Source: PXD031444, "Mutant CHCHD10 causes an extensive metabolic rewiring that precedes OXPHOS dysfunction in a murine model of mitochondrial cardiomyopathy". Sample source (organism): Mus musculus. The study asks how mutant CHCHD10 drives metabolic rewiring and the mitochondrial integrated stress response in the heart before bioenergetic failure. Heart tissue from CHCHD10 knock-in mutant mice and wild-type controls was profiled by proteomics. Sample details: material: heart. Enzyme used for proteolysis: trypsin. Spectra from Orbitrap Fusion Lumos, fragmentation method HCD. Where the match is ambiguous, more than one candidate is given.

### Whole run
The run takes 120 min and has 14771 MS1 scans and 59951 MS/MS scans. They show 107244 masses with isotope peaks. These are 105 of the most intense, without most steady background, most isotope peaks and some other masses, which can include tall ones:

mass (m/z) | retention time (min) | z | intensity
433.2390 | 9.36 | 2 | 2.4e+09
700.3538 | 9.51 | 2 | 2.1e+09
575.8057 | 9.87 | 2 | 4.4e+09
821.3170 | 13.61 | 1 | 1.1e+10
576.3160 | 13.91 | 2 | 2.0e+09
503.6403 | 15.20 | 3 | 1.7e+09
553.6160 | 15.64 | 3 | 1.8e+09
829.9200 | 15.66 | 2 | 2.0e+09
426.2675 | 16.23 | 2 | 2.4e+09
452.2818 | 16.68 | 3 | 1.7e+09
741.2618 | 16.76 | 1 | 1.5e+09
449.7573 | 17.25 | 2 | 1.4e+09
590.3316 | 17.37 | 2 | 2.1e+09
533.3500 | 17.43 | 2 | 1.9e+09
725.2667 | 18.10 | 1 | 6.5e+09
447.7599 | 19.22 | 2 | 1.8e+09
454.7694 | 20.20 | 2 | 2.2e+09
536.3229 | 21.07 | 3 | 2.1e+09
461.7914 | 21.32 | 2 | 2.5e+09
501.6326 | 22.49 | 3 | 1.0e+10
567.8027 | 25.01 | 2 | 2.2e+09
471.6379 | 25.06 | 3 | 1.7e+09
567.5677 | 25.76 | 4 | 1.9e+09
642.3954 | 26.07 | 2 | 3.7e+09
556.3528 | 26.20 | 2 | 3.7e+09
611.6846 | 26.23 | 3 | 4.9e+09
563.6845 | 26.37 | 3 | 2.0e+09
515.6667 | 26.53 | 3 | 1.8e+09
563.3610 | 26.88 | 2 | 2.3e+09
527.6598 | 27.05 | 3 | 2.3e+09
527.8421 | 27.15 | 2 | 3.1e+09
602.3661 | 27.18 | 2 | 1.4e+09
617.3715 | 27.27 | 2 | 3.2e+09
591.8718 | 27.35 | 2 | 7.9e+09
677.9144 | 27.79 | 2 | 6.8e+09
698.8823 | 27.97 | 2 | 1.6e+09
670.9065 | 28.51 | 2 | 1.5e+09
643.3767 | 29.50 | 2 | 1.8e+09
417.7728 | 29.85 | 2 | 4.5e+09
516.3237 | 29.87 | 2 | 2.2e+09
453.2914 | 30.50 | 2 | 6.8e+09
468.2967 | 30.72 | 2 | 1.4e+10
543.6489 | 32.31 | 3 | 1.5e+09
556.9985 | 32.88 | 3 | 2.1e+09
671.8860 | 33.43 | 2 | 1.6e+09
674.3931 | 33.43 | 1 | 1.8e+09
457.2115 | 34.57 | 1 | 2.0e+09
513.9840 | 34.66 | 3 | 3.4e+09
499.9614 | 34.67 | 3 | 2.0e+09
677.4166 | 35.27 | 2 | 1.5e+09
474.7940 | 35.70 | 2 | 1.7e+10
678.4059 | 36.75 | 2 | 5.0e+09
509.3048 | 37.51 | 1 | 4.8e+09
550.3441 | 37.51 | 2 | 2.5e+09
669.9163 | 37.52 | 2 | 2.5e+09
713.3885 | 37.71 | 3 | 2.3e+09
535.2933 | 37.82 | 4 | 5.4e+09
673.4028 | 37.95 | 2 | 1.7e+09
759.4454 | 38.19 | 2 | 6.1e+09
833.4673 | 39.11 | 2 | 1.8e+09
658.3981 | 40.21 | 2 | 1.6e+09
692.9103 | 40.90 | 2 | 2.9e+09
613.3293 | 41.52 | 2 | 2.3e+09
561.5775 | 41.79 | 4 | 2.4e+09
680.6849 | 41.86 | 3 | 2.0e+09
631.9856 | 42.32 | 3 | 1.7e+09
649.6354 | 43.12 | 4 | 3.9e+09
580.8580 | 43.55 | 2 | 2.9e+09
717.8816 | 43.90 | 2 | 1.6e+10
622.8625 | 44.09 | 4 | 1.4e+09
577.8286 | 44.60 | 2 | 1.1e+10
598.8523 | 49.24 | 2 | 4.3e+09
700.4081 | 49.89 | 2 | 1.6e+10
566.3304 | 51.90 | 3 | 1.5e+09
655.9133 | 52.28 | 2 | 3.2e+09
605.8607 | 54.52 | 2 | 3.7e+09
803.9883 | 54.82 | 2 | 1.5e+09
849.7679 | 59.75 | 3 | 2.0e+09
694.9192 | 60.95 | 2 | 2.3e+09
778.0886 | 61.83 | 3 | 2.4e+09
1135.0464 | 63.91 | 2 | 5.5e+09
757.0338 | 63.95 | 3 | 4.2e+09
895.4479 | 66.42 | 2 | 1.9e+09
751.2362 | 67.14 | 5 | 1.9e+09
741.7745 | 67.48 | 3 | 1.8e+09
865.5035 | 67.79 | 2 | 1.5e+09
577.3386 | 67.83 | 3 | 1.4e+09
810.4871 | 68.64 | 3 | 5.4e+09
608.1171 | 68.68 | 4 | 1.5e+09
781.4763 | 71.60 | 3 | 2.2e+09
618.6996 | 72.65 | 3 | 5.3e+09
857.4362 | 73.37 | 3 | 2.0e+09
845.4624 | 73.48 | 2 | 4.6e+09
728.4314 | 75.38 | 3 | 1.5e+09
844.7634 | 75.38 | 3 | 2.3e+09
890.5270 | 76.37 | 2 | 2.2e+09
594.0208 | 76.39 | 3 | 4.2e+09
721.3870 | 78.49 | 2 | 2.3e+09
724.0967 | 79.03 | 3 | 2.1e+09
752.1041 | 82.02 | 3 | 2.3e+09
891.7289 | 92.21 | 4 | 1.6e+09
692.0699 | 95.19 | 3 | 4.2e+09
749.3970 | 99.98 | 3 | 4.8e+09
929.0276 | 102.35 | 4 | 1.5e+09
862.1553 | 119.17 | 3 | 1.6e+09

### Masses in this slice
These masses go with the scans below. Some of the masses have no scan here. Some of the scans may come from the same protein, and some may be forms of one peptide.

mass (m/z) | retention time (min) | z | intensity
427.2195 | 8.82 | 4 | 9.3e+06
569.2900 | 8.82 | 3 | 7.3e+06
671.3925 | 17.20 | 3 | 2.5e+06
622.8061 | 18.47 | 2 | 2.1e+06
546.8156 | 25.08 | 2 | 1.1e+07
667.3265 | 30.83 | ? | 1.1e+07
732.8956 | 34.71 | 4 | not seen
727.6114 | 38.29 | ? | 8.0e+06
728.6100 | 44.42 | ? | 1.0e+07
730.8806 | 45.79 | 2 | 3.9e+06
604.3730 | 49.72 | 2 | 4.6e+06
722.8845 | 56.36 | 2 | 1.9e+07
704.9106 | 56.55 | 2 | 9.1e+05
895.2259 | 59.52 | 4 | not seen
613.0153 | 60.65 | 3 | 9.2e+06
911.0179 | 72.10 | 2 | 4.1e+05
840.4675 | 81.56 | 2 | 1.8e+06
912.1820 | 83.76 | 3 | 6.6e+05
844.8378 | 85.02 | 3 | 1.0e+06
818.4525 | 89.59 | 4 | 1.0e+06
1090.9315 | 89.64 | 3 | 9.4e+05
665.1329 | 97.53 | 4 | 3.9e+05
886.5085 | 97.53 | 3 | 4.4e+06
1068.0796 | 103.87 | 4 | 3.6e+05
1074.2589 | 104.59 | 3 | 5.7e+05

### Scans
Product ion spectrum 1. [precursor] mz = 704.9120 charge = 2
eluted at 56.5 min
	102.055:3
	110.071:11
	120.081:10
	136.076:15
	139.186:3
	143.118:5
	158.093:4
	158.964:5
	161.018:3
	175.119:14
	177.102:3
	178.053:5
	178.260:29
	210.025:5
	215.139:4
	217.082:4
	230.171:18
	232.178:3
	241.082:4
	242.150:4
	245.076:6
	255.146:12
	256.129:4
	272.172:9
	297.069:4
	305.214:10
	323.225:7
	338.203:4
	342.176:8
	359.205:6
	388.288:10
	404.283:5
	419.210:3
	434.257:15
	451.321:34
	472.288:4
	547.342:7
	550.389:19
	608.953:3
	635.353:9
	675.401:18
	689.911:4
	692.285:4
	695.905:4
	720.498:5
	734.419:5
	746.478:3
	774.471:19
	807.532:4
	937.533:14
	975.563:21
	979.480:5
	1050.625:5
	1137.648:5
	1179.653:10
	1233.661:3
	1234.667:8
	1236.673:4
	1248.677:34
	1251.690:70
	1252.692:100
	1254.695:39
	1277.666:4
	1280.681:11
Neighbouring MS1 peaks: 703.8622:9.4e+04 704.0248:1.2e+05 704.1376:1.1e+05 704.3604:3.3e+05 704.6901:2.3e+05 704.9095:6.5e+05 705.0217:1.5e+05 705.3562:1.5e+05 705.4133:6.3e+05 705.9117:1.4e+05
Assignments:
175.119,y1
272.172,y2
359.205,y3
472.288,y4
635.353,y5
734.419,y6
975.563,y8
434.257,b1
547.342,b2
675.401,b3
774.471,b4
937.533,b5
1050.625,b6
1137.648,b7
158.093,y1-NH3
255.146,y2-NH3
342.176,y3-NH3
746.478,a4
695.905,parent-H2O²⁺
102.055,imm(E)
136.076,imm(Y)
305.214,tag ion
Call: (tmtpro)-ELQVYISPR 99%
Protein: Vascular cell adhesion protein 1 (Vcam1, P29533)

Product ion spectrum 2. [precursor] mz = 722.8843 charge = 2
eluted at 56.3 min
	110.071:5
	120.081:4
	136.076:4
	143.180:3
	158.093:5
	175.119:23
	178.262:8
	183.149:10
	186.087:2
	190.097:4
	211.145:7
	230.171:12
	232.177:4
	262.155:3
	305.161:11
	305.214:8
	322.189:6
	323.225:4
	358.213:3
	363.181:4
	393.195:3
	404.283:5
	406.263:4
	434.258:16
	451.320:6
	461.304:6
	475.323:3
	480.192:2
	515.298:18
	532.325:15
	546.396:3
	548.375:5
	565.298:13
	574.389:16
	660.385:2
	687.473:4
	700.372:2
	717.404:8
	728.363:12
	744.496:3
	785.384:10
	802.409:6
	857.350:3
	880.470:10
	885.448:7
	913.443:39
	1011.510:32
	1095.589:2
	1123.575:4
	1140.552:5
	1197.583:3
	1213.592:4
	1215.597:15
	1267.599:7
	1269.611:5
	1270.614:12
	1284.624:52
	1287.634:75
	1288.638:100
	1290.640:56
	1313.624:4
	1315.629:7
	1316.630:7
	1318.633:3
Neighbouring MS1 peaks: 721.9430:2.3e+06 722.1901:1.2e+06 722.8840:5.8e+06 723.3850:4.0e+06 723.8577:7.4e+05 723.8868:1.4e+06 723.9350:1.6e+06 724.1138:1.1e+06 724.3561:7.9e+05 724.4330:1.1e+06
Assignments:
175.119,y1
322.189,y2
532.325,y4
660.385,y5
717.404,y6
880.470,y7
1011.510,y8
434.258,b1
565.298,b2
728.363,b3
785.384,b4
913.443,b5
1123.575,b7
158.093,y1-NH3
305.161,y2-NH3
515.298,y4-NH3
406.263,a1
700.372,a3
885.448,a5
1095.589,a7
358.213,internal PIF
480.192,internal MYGQ
120.081,imm(F)
136.076,imm(Y)
305.214,tag ion
Call: (tmtpro)-EMYGQPIFR 99%
Protein: Sodium/calcium exchanger 1 (Slc8a1, G3X9J1)

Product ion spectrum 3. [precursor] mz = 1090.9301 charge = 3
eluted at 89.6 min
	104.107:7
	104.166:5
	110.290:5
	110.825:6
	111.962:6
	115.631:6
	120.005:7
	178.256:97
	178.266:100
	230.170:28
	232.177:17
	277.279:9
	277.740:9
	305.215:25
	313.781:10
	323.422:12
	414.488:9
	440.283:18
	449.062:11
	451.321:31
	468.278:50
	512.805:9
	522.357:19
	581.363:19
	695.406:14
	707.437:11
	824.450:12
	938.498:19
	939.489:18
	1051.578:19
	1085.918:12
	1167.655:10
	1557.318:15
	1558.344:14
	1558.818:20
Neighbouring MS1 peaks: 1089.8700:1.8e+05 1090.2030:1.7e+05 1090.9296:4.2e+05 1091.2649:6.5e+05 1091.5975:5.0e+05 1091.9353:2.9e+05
Assignments:
451.321,y1
522.357,y2
707.437,y4
468.278,b1
581.363,b2
695.406,b3
824.450,b4
938.498,b5
1051.578,b6
440.283,a1
305.215,tag ion
Call: (tmtpro)-YINENLIINTDELGRDC(cam)LINAAK(tmtpro) 90%
Protein: T-complex protein 1 subunit alpha (Tcp1, P11983)

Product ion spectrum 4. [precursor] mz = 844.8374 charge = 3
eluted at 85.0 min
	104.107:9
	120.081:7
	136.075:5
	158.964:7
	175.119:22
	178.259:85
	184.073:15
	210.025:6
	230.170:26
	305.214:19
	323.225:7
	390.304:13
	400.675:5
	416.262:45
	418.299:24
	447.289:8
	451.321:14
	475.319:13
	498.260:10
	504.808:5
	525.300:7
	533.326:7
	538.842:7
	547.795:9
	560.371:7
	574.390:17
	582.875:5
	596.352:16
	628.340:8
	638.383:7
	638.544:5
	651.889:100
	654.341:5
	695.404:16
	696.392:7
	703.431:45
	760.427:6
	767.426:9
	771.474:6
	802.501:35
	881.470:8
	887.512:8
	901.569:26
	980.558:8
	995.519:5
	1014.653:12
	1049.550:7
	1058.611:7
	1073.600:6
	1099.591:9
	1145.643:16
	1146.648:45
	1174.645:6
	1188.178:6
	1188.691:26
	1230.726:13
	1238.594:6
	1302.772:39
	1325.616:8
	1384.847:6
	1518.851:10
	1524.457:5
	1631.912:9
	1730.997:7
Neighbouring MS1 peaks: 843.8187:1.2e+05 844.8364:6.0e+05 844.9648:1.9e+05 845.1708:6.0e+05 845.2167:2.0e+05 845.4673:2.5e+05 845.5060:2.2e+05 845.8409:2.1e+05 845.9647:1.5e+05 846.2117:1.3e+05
Assignments:
175.119,y1
416.262,y3
538.842,y6²⁺
1302.772,y8
651.889,y8²⁺
1518.851,y10
1730.997,y12
418.299,b1
475.319,b2
574.390,b3
703.431,b4
802.501,b5
901.569,b6
1014.653,b7
1230.726,b9
1188.691,y7-NH3
390.304,a1
887.512,internal PEK(tmtpro)LD
305.214,tag ion
Call: (tmtpro)-LGVQ(deam)VVITDPEK(tmtpro)LDQIR 99%
Protein: T-complex protein 1 subunit alpha (Tcp1, P11983)

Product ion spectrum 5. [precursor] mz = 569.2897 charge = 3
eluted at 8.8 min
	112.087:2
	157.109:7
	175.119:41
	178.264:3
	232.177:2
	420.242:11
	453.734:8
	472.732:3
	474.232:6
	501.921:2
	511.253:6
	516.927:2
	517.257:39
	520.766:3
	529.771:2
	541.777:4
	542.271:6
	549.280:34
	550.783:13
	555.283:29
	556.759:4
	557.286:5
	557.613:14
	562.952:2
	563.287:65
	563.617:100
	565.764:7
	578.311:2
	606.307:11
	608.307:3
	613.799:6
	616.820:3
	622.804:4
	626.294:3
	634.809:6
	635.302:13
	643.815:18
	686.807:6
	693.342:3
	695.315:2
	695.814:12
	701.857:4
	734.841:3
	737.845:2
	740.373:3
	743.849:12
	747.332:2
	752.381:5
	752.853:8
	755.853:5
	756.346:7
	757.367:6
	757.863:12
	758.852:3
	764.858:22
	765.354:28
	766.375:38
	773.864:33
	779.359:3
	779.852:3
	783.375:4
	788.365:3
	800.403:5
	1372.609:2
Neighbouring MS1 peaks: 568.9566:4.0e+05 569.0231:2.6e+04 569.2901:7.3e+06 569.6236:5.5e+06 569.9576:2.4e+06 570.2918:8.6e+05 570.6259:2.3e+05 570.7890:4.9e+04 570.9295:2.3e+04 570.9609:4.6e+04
Assignments:
175.119,y1
474.232,y4
800.403,y7
550.783,y10²⁺
643.815,y12²⁺
420.242,b1
606.307,b3
693.342,b4
453.734,b6²⁺
616.820,b9²⁺
701.857,b11²⁺
766.375,b12²⁺
157.109,y1-H2O
783.375,y7-NH3
541.777,y10-H2O²⁺
542.271,y10-NH3²⁺
634.809,y12-H2O²⁺
635.302,y12-NH3²⁺
608.307,b9-NH3²⁺
757.367,b12-H2O²⁺
757.863,b12-NH3²⁺
578.311,a3
563.287,parent-H2O³⁺
563.617,parent-NH3³⁺
626.294,internal P(ox)GRP(ox)GE
112.087,imm(R-NH3)
Call: (tmtpro)-DGESGRP(ox)GRP(ox)GER 60%
Protein: Collagen alpha-1(III) chain (Col3a1, P08121), if the peptide is right

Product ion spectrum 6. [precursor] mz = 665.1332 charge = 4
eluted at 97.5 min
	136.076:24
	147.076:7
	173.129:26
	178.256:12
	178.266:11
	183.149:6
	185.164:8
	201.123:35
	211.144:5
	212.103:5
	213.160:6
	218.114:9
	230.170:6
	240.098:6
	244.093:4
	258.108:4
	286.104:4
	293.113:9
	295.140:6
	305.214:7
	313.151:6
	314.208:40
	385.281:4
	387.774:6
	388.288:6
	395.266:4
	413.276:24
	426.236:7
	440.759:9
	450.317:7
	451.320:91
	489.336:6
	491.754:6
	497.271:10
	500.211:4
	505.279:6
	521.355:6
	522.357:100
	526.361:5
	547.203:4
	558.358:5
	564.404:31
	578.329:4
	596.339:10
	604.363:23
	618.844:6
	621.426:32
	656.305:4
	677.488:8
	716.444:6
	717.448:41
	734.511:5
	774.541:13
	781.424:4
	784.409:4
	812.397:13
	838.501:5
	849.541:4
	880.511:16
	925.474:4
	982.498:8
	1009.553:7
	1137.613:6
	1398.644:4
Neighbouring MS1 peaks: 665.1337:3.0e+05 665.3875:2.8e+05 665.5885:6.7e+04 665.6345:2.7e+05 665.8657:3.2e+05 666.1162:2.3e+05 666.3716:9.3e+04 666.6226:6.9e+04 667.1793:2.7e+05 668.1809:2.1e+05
Assignments:
451.320,y1
522.357,y2
621.426,y3
734.511,y4
849.541,y5
201.123,b2
314.208,b3
413.276,b4
526.361,b5
838.501,b8
395.266,b4-H2O
173.129,a2
385.281,a4
183.149,internal IP-CO
185.164,internal LV-CO
211.144,internal IP
212.103,internal PN
213.160,internal LV
244.093,internal QD
295.140,internal PNT-H2O
313.151,internal PNT
426.236,internal IPNT
497.271,internal PNTLA
596.339,internal PNTLAV
305.214,tag ion
Call: SLLVIPNTLAVNAAQDSTDLVAK(tmtpro) 90%
Protein: T-complex protein 1 subunit alpha (Tcp1, P11983)

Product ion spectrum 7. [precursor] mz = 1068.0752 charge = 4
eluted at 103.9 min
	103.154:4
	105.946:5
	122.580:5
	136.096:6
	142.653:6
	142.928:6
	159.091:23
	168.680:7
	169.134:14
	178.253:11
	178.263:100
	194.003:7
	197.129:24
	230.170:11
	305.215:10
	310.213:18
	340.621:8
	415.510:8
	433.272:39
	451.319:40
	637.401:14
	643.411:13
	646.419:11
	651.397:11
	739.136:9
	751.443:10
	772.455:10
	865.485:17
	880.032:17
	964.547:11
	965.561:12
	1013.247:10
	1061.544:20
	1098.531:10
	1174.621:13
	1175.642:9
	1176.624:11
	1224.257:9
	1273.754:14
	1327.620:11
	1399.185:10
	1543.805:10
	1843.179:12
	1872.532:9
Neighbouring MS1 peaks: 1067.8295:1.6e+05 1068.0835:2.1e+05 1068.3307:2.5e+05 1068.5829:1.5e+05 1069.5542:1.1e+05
Assignments:
451.319,y1
637.401,y2
751.443,y3
865.485,y4
964.547,y5
1273.754,y8
433.272,b1
643.411,b3
772.455,b4
1061.544,b7
1174.621,b8
1176.624,b15²⁺
1543.805,b11-NH3
310.213,internal PVL
159.091,imm(W)
305.215,tag ion
Call: (tmtpro)-QPLESSDLWSLN(deam)K(tmtpro)EDTSEEVVPVLVNNWK(tmtpro) 75% / (tmtpro)-QPLESSDLWSLNK(tmtpro)EDTSEEVVPVLVNNWK(tmtpro) via the M+1 peak 15%
Protein: Multidrug resistance-associated protein 1 (Abcc1, O35379)

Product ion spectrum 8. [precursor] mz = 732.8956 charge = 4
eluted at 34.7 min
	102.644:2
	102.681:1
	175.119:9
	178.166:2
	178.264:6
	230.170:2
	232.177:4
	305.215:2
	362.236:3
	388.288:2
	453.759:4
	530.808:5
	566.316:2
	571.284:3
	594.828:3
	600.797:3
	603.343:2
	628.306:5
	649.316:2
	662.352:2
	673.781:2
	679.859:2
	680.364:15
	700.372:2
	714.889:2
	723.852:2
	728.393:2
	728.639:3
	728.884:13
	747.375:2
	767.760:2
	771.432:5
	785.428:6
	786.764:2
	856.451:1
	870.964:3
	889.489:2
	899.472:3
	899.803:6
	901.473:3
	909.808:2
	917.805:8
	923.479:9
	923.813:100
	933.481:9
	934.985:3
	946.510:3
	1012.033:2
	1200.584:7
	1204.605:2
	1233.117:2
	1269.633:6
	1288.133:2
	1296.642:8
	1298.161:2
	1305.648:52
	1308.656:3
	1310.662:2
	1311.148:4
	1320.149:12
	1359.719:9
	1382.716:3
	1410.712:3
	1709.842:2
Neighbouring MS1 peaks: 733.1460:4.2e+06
Assignments:
175.119,y1
571.284,y5
628.306,y6
530.808,y7²⁺
1359.719,y10
680.364,y10²⁺
870.964,y14²⁺
899.472,y15²⁺
1012.033,y18²⁺
856.451,y23³⁺
362.236,b1
603.343,b4
453.759,b6²⁺
566.316,b9²⁺
594.828,b10²⁺
700.372,b12²⁺
728.884,b13²⁺
785.428,b14²⁺
934.985,b17²⁺
767.760,b18³⁺
786.764,b19³⁺
889.489,b6-NH3
946.510,b7-NH3
1382.716,b12-NH3
728.393,parent-H2O⁴⁺
728.639,parent-NH3⁴⁺
305.215,tag ion
Call: (tmtpro)-GPSGFRGPAGPNGIP(ox)GEK(tmtpro)GPP(ox)GER 65%
Protein: Collagen alpha-1(III) chain (Col3a1, P08121), if the peptide is right

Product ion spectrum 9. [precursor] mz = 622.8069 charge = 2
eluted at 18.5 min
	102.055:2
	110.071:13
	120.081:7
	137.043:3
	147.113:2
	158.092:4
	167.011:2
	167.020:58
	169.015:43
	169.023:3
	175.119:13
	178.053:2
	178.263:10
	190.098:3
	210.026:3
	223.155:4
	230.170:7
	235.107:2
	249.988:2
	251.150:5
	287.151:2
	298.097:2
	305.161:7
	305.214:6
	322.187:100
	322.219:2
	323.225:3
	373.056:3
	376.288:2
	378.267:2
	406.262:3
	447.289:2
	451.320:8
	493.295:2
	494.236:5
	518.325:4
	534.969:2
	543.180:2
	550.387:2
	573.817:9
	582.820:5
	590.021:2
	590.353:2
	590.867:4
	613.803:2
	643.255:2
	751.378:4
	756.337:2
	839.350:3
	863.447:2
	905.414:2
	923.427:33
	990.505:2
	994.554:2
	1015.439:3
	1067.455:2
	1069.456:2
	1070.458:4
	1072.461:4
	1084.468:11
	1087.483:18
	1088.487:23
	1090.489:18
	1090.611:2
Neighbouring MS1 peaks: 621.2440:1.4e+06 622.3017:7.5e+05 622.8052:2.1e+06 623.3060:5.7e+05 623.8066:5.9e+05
Assignments:
175.119,y1
322.187,y2
494.236,y4
839.350,y7
406.262,b1
493.295,b2
751.378,b4
923.427,b6
158.092,y1-NH3
305.161,y2-NH3
905.414,b6-H2O
378.267,a1
613.803,parent-H2O²⁺
102.055,imm(E)
120.081,imm(F)
305.214,tag ion
Call: (tmtpro)-TSEEGDFR 95%
Protein: Junctional adhesion molecule C (Jam3, Q9D8B7)

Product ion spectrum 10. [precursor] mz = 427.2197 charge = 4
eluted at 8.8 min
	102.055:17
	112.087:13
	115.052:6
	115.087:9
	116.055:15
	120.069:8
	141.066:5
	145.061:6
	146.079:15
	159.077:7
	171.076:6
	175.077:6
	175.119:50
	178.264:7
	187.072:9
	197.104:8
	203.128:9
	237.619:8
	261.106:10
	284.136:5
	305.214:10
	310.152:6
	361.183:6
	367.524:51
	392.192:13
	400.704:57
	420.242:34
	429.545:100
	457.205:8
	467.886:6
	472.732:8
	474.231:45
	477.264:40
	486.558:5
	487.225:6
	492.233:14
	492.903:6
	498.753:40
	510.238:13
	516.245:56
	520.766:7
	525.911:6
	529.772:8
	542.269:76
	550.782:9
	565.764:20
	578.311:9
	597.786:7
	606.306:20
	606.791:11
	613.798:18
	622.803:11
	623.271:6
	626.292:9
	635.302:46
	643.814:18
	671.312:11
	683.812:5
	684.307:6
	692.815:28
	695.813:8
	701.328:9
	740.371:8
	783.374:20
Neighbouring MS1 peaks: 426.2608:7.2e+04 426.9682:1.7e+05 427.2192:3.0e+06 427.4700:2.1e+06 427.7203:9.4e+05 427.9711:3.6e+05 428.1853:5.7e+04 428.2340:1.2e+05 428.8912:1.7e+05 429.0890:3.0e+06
Assignments:
175.119,y1
361.183,y3
474.231,y4
237.619,y4²⁺
400.704,y7²⁺
550.782,y10²⁺
367.524,y10³⁺
643.814,y12²⁺
429.545,y12³⁺
420.242,b1
477.264,b2
606.306,b3
457.205,y4-NH3
783.374,y7-NH3
392.192,y7-NH3²⁺
498.753,y9-NH3²⁺
542.269,y10-NH3²⁺
606.791,y11-NH3²⁺
635.302,y12-NH3²⁺
578.311,a3
145.061,internal SG
159.077,internal GE-CO
171.076,internal P(ox)G
187.072,internal GE
626.292,internal P(ox)GRP(ox)GE
102.055,imm(E)
112.087,imm(R-NH3)
305.214,tag ion
Call: (tmtpro)-DGESGRP(ox)GRP(ox)GER 70%
Protein: Collagen alpha-1(III) chain (Col3a1, P08121), if the peptide is right

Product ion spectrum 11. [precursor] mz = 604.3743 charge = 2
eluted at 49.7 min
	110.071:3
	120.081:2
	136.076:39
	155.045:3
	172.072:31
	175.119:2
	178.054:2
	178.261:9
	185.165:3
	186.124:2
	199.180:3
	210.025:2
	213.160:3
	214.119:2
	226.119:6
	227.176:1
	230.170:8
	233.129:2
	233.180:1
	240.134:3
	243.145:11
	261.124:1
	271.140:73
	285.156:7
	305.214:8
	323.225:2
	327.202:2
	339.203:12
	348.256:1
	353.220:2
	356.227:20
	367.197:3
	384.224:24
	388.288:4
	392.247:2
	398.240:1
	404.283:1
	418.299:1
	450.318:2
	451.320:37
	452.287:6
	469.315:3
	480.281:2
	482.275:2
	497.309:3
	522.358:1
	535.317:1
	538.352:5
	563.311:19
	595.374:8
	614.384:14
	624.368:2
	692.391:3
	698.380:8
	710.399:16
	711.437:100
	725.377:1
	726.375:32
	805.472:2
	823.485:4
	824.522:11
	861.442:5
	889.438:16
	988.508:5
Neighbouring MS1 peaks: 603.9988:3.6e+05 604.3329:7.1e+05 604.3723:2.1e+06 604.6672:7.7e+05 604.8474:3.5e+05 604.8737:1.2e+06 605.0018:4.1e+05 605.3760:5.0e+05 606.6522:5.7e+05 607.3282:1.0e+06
Assignments:
451.320,y1
614.384,y2
711.437,y3
824.522,y4
172.072,b2
271.140,b3
384.224,b4
497.309,b5
155.045,b2-NH3
367.197,b4-NH3
480.281,b5-NH3
243.145,a3
356.227,a4
469.315,a5
185.165,internal VI-CO
186.124,internal NV-CO
199.180,internal II-CO
213.160,internal VI
214.119,internal NV
227.176,internal II
233.129,internal PY-CO
261.124,internal PY
327.202,internal NVI
136.076,imm(Y)
305.214,tag ion
Call: GNVIIPYK(tmtpro) 99%
Protein: Sodium/calcium exchanger 1 (Slc8a1, G3X9J1)

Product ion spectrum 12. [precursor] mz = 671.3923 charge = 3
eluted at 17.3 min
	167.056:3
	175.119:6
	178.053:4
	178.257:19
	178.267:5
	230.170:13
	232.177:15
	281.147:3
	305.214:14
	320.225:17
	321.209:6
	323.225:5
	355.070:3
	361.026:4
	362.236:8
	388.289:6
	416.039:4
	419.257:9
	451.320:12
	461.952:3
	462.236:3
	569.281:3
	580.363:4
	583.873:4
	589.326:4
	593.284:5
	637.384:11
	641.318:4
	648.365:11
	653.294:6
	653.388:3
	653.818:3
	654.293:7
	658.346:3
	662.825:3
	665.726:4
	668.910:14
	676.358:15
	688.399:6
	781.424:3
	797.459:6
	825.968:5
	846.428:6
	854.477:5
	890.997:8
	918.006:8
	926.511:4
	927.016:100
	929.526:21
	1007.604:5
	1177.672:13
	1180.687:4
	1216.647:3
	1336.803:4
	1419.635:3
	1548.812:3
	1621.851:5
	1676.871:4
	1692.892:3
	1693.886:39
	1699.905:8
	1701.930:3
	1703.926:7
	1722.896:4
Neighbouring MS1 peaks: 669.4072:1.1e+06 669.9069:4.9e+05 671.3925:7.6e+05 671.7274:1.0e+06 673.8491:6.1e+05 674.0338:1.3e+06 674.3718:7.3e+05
Assignments:
451.320,y1
580.363,y2
637.384,y3
583.873,y5²⁺
1336.803,y7
668.910,y7²⁺
797.459,y10²⁺
825.968,y11²⁺
362.236,b1
419.257,b2
589.326,b4
676.358,b5
846.428,b7
688.399,b9²⁺
781.424,b11²⁺
658.346,b5-H2O
648.365,a5
305.214,tag ion
Call: (tmtpro)-GGP(ox)GSP(ox)GPK(tmtpro)GEK(tmtpro) 75%
Protein: Collagen alpha-1(III) chain (Col3a1, P08121), if the peptide is right

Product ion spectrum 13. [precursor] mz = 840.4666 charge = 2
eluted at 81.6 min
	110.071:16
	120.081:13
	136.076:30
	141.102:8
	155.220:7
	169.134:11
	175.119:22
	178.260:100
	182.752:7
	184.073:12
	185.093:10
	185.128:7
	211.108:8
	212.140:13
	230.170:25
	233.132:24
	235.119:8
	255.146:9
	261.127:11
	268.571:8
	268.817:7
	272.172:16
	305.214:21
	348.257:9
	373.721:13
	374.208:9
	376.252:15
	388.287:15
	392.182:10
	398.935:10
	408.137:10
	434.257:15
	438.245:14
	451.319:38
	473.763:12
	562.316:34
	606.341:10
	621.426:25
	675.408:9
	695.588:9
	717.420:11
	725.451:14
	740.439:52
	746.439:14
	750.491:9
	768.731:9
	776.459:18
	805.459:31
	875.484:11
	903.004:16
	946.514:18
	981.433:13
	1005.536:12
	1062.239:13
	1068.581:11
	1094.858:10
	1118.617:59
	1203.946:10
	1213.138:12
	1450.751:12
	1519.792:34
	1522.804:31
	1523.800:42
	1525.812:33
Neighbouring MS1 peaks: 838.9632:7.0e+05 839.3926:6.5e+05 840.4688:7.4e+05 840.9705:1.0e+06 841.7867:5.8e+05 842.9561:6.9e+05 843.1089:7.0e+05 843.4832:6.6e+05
Assignments:
175.119,y1
272.172,y2
805.459,y7
1005.536,y9
1118.617,y10
376.252,b1
562.316,b3
675.408,b4
746.439,b5
875.484,b6
946.514,b7
255.146,y2-NH3
348.257,a1
136.076,imm(Y)
305.214,tag ion
Call: (tmtpro)-AADIAEALYSVPR 99%
Protein: Transcription factor COE2 (Ebf2, O08792) (or a close relative)

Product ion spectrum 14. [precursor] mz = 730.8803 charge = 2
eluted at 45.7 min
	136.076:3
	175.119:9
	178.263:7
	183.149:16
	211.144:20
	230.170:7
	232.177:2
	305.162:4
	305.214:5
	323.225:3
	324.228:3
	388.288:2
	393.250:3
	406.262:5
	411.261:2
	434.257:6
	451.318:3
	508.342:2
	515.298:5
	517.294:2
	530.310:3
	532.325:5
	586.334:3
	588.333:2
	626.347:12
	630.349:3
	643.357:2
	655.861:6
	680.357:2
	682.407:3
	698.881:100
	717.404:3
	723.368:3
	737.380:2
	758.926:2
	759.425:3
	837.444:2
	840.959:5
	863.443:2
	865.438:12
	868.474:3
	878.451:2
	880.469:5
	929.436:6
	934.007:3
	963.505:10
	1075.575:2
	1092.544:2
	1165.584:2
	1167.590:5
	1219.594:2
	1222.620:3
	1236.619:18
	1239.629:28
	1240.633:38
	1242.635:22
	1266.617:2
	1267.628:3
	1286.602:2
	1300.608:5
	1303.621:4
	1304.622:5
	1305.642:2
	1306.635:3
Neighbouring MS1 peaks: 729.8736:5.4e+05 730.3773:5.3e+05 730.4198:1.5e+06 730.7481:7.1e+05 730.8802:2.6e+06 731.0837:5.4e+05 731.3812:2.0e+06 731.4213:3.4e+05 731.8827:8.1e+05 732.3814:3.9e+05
Compared with scan 2, the neutral mass is about 15.99 Da heavier. Shared peaks include that scan's b1, y1, y4, y6 and y7. Shifted by that mass: that scan's b5 to 929.436.
Assignments:
175.119,y1
532.325,y4
717.404,y6
880.469,y7
434.257,b1
929.436,b5
305.162,y2-NH3
515.298,y4-NH3
643.357,y5-NH3
863.443,y7-NH3
963.505,y8-CH4SO
517.294,b2-CH4SO
680.357,b3-CH4SO
737.380,b4-CH4SO
865.438,b5-CH4SO
1075.575,b7-CH4SO
406.262,a1
698.881,parent-CH4SO²⁺
136.076,imm(Y)
305.214,tag ion
Call: (tmtpro)-EM(ox)YGQPIFR 90%
Protein: Sodium/calcium exchanger 1 (Slc8a1, G3X9J1)

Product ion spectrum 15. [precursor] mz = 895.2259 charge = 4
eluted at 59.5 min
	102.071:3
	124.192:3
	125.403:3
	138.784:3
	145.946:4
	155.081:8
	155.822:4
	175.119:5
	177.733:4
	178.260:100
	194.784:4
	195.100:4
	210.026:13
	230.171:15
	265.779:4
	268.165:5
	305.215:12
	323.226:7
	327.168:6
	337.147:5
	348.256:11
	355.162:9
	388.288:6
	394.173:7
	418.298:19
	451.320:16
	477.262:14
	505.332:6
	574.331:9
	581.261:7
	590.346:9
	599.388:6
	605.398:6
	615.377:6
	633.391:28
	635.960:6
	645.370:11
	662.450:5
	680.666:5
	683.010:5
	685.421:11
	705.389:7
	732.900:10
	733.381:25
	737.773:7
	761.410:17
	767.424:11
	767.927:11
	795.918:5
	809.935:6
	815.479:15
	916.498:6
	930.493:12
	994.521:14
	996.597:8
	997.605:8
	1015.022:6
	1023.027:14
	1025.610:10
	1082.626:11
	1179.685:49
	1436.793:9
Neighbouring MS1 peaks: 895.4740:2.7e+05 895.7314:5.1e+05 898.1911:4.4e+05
Assignments:
175.119,y1
574.331,y6
645.370,y7
815.479,y9
1025.610,y11
1082.626,y12
1179.685,y13
590.346,y13²⁺
1436.793,y16
767.424,y17²⁺
477.262,b2
733.381,b5
732.900,b9²⁺
761.410,b10²⁺
809.935,b11²⁺
930.493,b14²⁺
994.521,b15²⁺
1023.027,b16²⁺
705.389,a5
268.165,internal GPL
355.162,internal PP(ox)GS
305.215,tag ion
767.927,y17²⁺ isotope
Call: (tmtpro)-GDAGQP(ox)GEK(tmtpro)GPP(ox)GAQGPP(ox)GSPGPLGIAGLTGAR 70%
Protein: Collagen alpha-1(III) chain (Col3a1, P08121), if the peptide is right

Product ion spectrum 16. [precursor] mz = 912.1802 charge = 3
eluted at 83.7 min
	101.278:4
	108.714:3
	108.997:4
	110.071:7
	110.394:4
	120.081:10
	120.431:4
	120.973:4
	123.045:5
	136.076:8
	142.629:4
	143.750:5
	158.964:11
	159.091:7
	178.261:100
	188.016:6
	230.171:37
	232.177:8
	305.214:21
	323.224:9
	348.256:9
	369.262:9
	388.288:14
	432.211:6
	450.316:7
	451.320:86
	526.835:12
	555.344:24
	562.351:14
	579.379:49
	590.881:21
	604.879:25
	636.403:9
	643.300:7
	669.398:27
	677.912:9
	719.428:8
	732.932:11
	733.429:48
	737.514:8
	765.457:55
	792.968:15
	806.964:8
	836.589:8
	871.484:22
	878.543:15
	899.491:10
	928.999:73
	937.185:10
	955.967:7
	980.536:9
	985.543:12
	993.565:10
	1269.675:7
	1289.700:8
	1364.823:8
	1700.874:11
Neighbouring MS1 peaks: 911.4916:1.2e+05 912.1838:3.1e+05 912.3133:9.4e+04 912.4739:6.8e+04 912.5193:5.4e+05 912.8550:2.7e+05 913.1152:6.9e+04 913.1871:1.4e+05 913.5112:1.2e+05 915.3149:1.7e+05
Assignments:
451.320,y1
579.379,y2
765.457,y3
878.543,y4
993.565,y5
1269.675,y7
737.514,b1
369.262,b1²⁺
836.589,b2
526.835,b4²⁺
555.344,b5²⁺
604.879,b6²⁺
669.398,b7²⁺
733.429,b8²⁺
806.964,b9²⁺
871.484,b10²⁺
928.999,b11²⁺
985.543,b12²⁺
562.351,y2-NH3
120.081,imm(F)
159.091,imm(W)
305.214,tag ion
Call: (tmtpro)-K(tmtpro)VSEGVEQFEDIWQK(tmtpro) 99%
Protein: CCR4-NOT transcription complex subunit 3 (Cnot3, Q8K0V4)

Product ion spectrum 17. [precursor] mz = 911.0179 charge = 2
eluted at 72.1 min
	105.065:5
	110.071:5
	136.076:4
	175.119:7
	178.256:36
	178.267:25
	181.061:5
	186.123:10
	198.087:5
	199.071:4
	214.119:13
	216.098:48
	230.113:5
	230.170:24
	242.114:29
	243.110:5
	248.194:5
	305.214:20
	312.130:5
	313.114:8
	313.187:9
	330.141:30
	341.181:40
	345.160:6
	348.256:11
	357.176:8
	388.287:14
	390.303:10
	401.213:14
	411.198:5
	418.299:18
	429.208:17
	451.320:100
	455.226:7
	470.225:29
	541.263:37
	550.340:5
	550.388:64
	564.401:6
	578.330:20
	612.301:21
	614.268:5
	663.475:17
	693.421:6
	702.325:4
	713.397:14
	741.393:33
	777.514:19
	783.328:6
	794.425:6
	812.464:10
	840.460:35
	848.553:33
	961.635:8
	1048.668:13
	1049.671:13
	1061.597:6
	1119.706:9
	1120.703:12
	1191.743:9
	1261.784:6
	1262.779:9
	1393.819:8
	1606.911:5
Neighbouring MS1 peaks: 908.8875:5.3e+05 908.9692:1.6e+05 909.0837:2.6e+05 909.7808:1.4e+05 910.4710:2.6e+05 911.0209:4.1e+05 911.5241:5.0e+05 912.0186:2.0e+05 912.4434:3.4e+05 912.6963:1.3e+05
Assignments:
451.320,y1
550.388,y2
663.475,y3
777.514,y4
848.553,y5
961.635,y6
1048.668,y7
1119.706,y8
1261.784,y10
216.098,b2
330.141,b3
429.208,b4
702.325,b7
198.087,b2-H2O
199.071,b2-NH3
312.130,b3-H2O
313.114,b3-NH3
411.198,b4-H2O
401.213,a4
214.119,internal AAA
230.113,internal AAS
345.160,internal NVM
305.214,tag ion
1049.671,y7 isotope
1120.703,y8 isotope
1262.779,y10 isotope
Call: SQNVMAAASIANIVK(tmtpro) 99%
Protein: T-complex protein 1 subunit alpha (Tcp1, P11983)

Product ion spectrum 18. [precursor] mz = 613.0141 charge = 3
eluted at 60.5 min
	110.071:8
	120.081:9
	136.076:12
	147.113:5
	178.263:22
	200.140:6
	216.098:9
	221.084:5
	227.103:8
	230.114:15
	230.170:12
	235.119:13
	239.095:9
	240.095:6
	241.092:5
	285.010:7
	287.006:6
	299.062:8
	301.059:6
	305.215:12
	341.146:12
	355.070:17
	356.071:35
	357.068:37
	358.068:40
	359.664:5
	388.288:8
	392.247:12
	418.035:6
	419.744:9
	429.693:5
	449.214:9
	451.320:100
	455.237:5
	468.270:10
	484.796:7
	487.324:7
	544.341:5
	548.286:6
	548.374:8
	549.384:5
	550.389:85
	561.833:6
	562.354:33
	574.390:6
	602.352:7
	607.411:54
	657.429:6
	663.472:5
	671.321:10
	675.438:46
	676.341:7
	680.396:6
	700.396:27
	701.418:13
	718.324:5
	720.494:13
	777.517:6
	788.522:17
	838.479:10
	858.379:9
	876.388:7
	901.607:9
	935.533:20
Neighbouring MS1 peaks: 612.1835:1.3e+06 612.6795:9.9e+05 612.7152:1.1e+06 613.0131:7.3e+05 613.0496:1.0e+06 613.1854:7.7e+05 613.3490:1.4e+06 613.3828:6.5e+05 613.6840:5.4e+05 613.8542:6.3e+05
Relative to scan 17, this peptide measures about 16.00 Da heavier. Recurring here: that scan's b2, y1, y2, y3 and y4. Shifted by that mass: that scan's b7 to 718.324.
Assignments:
451.320,y1
550.389,y2
663.472,y3
777.517,y4
216.098,b2
718.324,b7
876.388,b9
858.379,b9-H2O
230.114,internal AAS
305.215,tag ion
Call: SQNVM(ox)AAASIANIVK(tmtpro) 99%
Protein: T-complex protein 1 subunit alpha (Tcp1, P11983)

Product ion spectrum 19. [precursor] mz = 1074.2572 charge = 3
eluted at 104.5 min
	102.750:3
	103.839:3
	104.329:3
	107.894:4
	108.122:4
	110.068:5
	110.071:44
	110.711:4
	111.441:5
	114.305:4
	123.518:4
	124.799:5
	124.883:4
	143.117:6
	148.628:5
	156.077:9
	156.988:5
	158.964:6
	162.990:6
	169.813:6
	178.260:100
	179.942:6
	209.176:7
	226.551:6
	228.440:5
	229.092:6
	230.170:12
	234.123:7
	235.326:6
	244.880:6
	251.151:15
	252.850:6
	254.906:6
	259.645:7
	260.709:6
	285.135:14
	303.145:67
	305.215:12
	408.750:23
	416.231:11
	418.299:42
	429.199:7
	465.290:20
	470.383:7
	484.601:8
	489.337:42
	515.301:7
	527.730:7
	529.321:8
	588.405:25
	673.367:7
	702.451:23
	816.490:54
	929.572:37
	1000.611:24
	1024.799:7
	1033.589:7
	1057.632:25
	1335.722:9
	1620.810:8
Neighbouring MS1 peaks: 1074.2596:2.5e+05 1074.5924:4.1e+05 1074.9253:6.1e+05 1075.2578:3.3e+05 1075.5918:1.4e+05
Assignments:
303.145,y2
416.231,y3
515.301,y4
673.367,y6
1335.722,y9
418.299,b1
489.337,b2
588.405,b3
702.451,b4
816.490,b5
929.572,b6
1000.611,b7
1057.632,b8
285.135,y2-H2O
229.092,internal NN
251.151,internal IH
429.199,internal GIEE
110.071,imm(H)
305.215,tag ion
Call: (tmtpro)-LAVNNIAGIEEVNMIK(tmtpro)DDGTVIHF 99%
Protein: Transcription factor BTF3 homolog 4 (Btf3l4, Q9CQH7)

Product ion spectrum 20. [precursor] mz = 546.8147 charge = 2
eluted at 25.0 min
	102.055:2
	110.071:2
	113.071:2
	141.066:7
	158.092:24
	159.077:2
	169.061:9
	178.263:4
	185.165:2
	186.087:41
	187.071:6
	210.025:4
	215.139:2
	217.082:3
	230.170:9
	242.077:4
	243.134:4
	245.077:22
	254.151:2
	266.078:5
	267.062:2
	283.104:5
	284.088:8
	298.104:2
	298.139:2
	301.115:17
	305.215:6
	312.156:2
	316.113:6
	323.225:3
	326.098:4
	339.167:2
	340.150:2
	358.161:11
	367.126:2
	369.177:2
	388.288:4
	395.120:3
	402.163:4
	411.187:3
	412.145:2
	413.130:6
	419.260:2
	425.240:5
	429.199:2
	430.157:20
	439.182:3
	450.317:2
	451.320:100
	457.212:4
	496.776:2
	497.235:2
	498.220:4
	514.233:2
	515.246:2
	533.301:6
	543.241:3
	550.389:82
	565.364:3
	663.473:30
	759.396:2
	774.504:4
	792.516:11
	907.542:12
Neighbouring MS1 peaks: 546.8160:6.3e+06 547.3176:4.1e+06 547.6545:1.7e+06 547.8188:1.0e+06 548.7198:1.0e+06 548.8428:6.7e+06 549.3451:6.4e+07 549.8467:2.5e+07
Assignments:
451.320,y1
550.389,y2
663.473,y3
792.516,y4
907.542,y5
186.087,b2
301.115,b3
430.157,b4
543.241,b5
774.504,y4-H2O
169.061,b2-NH3
283.104,b3-H2O
284.088,b3-NH3
412.145,b4-H2O
413.130,b4-NH3
158.092,a2
402.163,a4
515.246,a5
159.077,internal AD-CO
187.071,internal AD
215.139,internal EL-CO
217.082,internal DE-CO
243.134,internal EL
245.077,internal DE
298.104,internal ADE-H2O
316.113,internal ADE
340.150,internal DEL-H2O
358.161,internal DEL
429.199,internal ADEL
102.055,imm(E)
305.215,tag ion
Call: NADELVK(tmtpro) 98%
Protein: T-complex protein 1 subunit alpha (Tcp1, P11983)

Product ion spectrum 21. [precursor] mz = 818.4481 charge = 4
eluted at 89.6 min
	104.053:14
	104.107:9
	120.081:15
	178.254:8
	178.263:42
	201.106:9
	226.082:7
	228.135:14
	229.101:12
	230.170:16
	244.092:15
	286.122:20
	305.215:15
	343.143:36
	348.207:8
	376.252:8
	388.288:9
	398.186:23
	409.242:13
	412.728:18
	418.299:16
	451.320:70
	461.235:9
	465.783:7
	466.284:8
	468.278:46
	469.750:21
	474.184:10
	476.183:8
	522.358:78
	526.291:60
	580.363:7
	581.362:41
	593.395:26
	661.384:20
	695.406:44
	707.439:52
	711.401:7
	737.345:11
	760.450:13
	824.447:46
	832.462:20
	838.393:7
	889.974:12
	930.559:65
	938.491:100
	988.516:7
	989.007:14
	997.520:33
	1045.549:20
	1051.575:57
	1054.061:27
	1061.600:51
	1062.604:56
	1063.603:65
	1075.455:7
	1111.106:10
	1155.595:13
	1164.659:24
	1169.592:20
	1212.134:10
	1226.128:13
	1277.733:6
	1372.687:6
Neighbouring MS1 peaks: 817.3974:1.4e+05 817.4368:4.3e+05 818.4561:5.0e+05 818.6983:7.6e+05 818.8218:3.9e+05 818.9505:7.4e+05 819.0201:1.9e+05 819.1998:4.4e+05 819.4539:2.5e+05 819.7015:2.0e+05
Same neutral mass as scan 3, at another charge and at about the same time. Shared peaks include that scan's b2, b3, b4, b5, b6, y1, y2 and y4.
Assignments:
451.320,y1
522.358,y2
593.395,y3
707.439,y4
711.401,y10²⁺
832.462,y12²⁺
889.974,y13²⁺
997.520,y15²⁺
1054.061,y16²⁺
468.278,b1
581.362,b2
695.406,b3
824.447,b4
938.491,b5
1051.575,b6
1164.659,b7
1277.733,b8
1169.592,b17²⁺
1226.128,b18²⁺
988.516,y15-H2O²⁺
989.007,y15-NH3²⁺
1045.549,y16-NH3²⁺
226.082,internal NE-H2O
228.135,internal IN
244.092,internal NE
305.215,tag ion
Call: (tmtpro)-YINENLIINTDELGRDC(cam)LINAAK(tmtpro) 99%
Protein: T-complex protein 1 subunit alpha (Tcp1, P11983)

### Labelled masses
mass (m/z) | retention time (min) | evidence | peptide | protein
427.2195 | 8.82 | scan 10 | (tmtpro)-DGESGRP(ox)GRP(ox)GER (uncertain) | Col3a1, if the peptide is right
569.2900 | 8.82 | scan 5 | (tmtpro)-DGESGRP(ox)GRP(ox)GER (uncertain) | Col3a1, if the peptide is right
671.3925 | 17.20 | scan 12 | (tmtpro)-GGP(ox)GSP(ox)GPK(tmtpro)GEK(tmtpro) (uncertain) | Col3a1, if the peptide is right
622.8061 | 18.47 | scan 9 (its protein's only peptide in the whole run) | (tmtpro)-TSEEGDFR | Jam3 (rests on one peptide)
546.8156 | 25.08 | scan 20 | NADELVK(tmtpro) | Tcp1
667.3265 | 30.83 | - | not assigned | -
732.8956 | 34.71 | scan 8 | (tmtpro)-GPSGFRGPAGPNGIP(ox)GEK(tmtpro)GPP(ox)GER (uncertain) | Col3a1, if the peptide is right
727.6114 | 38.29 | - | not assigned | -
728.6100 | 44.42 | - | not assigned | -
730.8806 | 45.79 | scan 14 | (tmtpro)-EM(ox)YGQPIFR | Slc8a1
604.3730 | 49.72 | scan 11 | GNVIIPYK(tmtpro) | Slc8a1
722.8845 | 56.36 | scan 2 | (tmtpro)-EMYGQPIFR | Slc8a1
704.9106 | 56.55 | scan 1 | (tmtpro)-ELQVYISPR | Vcam1
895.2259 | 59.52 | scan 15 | (tmtpro)-GDAGQP(ox)GEK(tmtpro)GPP(ox)GAQGPP(ox)GSPGPLGIAGLTGAR (uncertain) | Col3a1, if the peptide is right
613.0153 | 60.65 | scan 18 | SQNVM(ox)AAASIANIVK(tmtpro) | Tcp1
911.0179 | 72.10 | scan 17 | SQNVMAAASIANIVK(tmtpro) | Tcp1
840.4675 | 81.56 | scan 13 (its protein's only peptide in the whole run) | (tmtpro)-AADIAEALYSVPR | Ebf2 (or a close relative) (rests on one peptide)
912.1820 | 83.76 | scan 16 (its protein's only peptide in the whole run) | (tmtpro)-K(tmtpro)VSEGVEQFEDIWQK(tmtpro) | Cnot3 (rests on one peptide)
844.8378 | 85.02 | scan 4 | (tmtpro)-LGVQ(deam)VVITDPEK(tmtpro)LDQIR | Tcp1
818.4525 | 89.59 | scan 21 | (tmtpro)-YINENLIINTDELGRDC(cam)LINAAK(tmtpro) | Tcp1
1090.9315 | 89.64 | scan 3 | (tmtpro)-YINENLIINTDELGRDC(cam)LINAAK(tmtpro) | Tcp1
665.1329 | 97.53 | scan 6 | SLLVIPNTLAVNAAQDSTDLVAK(tmtpro) | Tcp1
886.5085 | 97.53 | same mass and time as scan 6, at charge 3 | SLLVIPNTLAVNAAQDSTDLVAK(tmtpro) | Tcp1
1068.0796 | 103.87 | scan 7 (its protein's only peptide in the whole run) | (tmtpro)-QPLESSDLWSLN(deam)K(tmtpro)EDTSEEVVPVLVNNWK(tmtpro) (uncertain) | Abcc1 (rests on one peptide)
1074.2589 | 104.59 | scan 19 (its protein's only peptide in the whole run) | (tmtpro)-LAVNNIAGIEEVNMIK(tmtpro)DDGTVIHF | Btf3l4 (rests on one peptide)

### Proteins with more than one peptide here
- Scans 2, 11 and 14: 2 peptides of Sodium/calcium exchanger 1 (Slc8a1, G3X9J1). These scans cover residues 565-572 and 651-659 of its 970 residues.
- Scans 3, 4, 6, 17, 18, 20 and 21: 5 peptides of T-complex protein 1 subunit alpha (Tcp1, P11983). These scans cover residues 19-33, 103-109, 131-153, 248-264 and 444-466 of its 556 residues.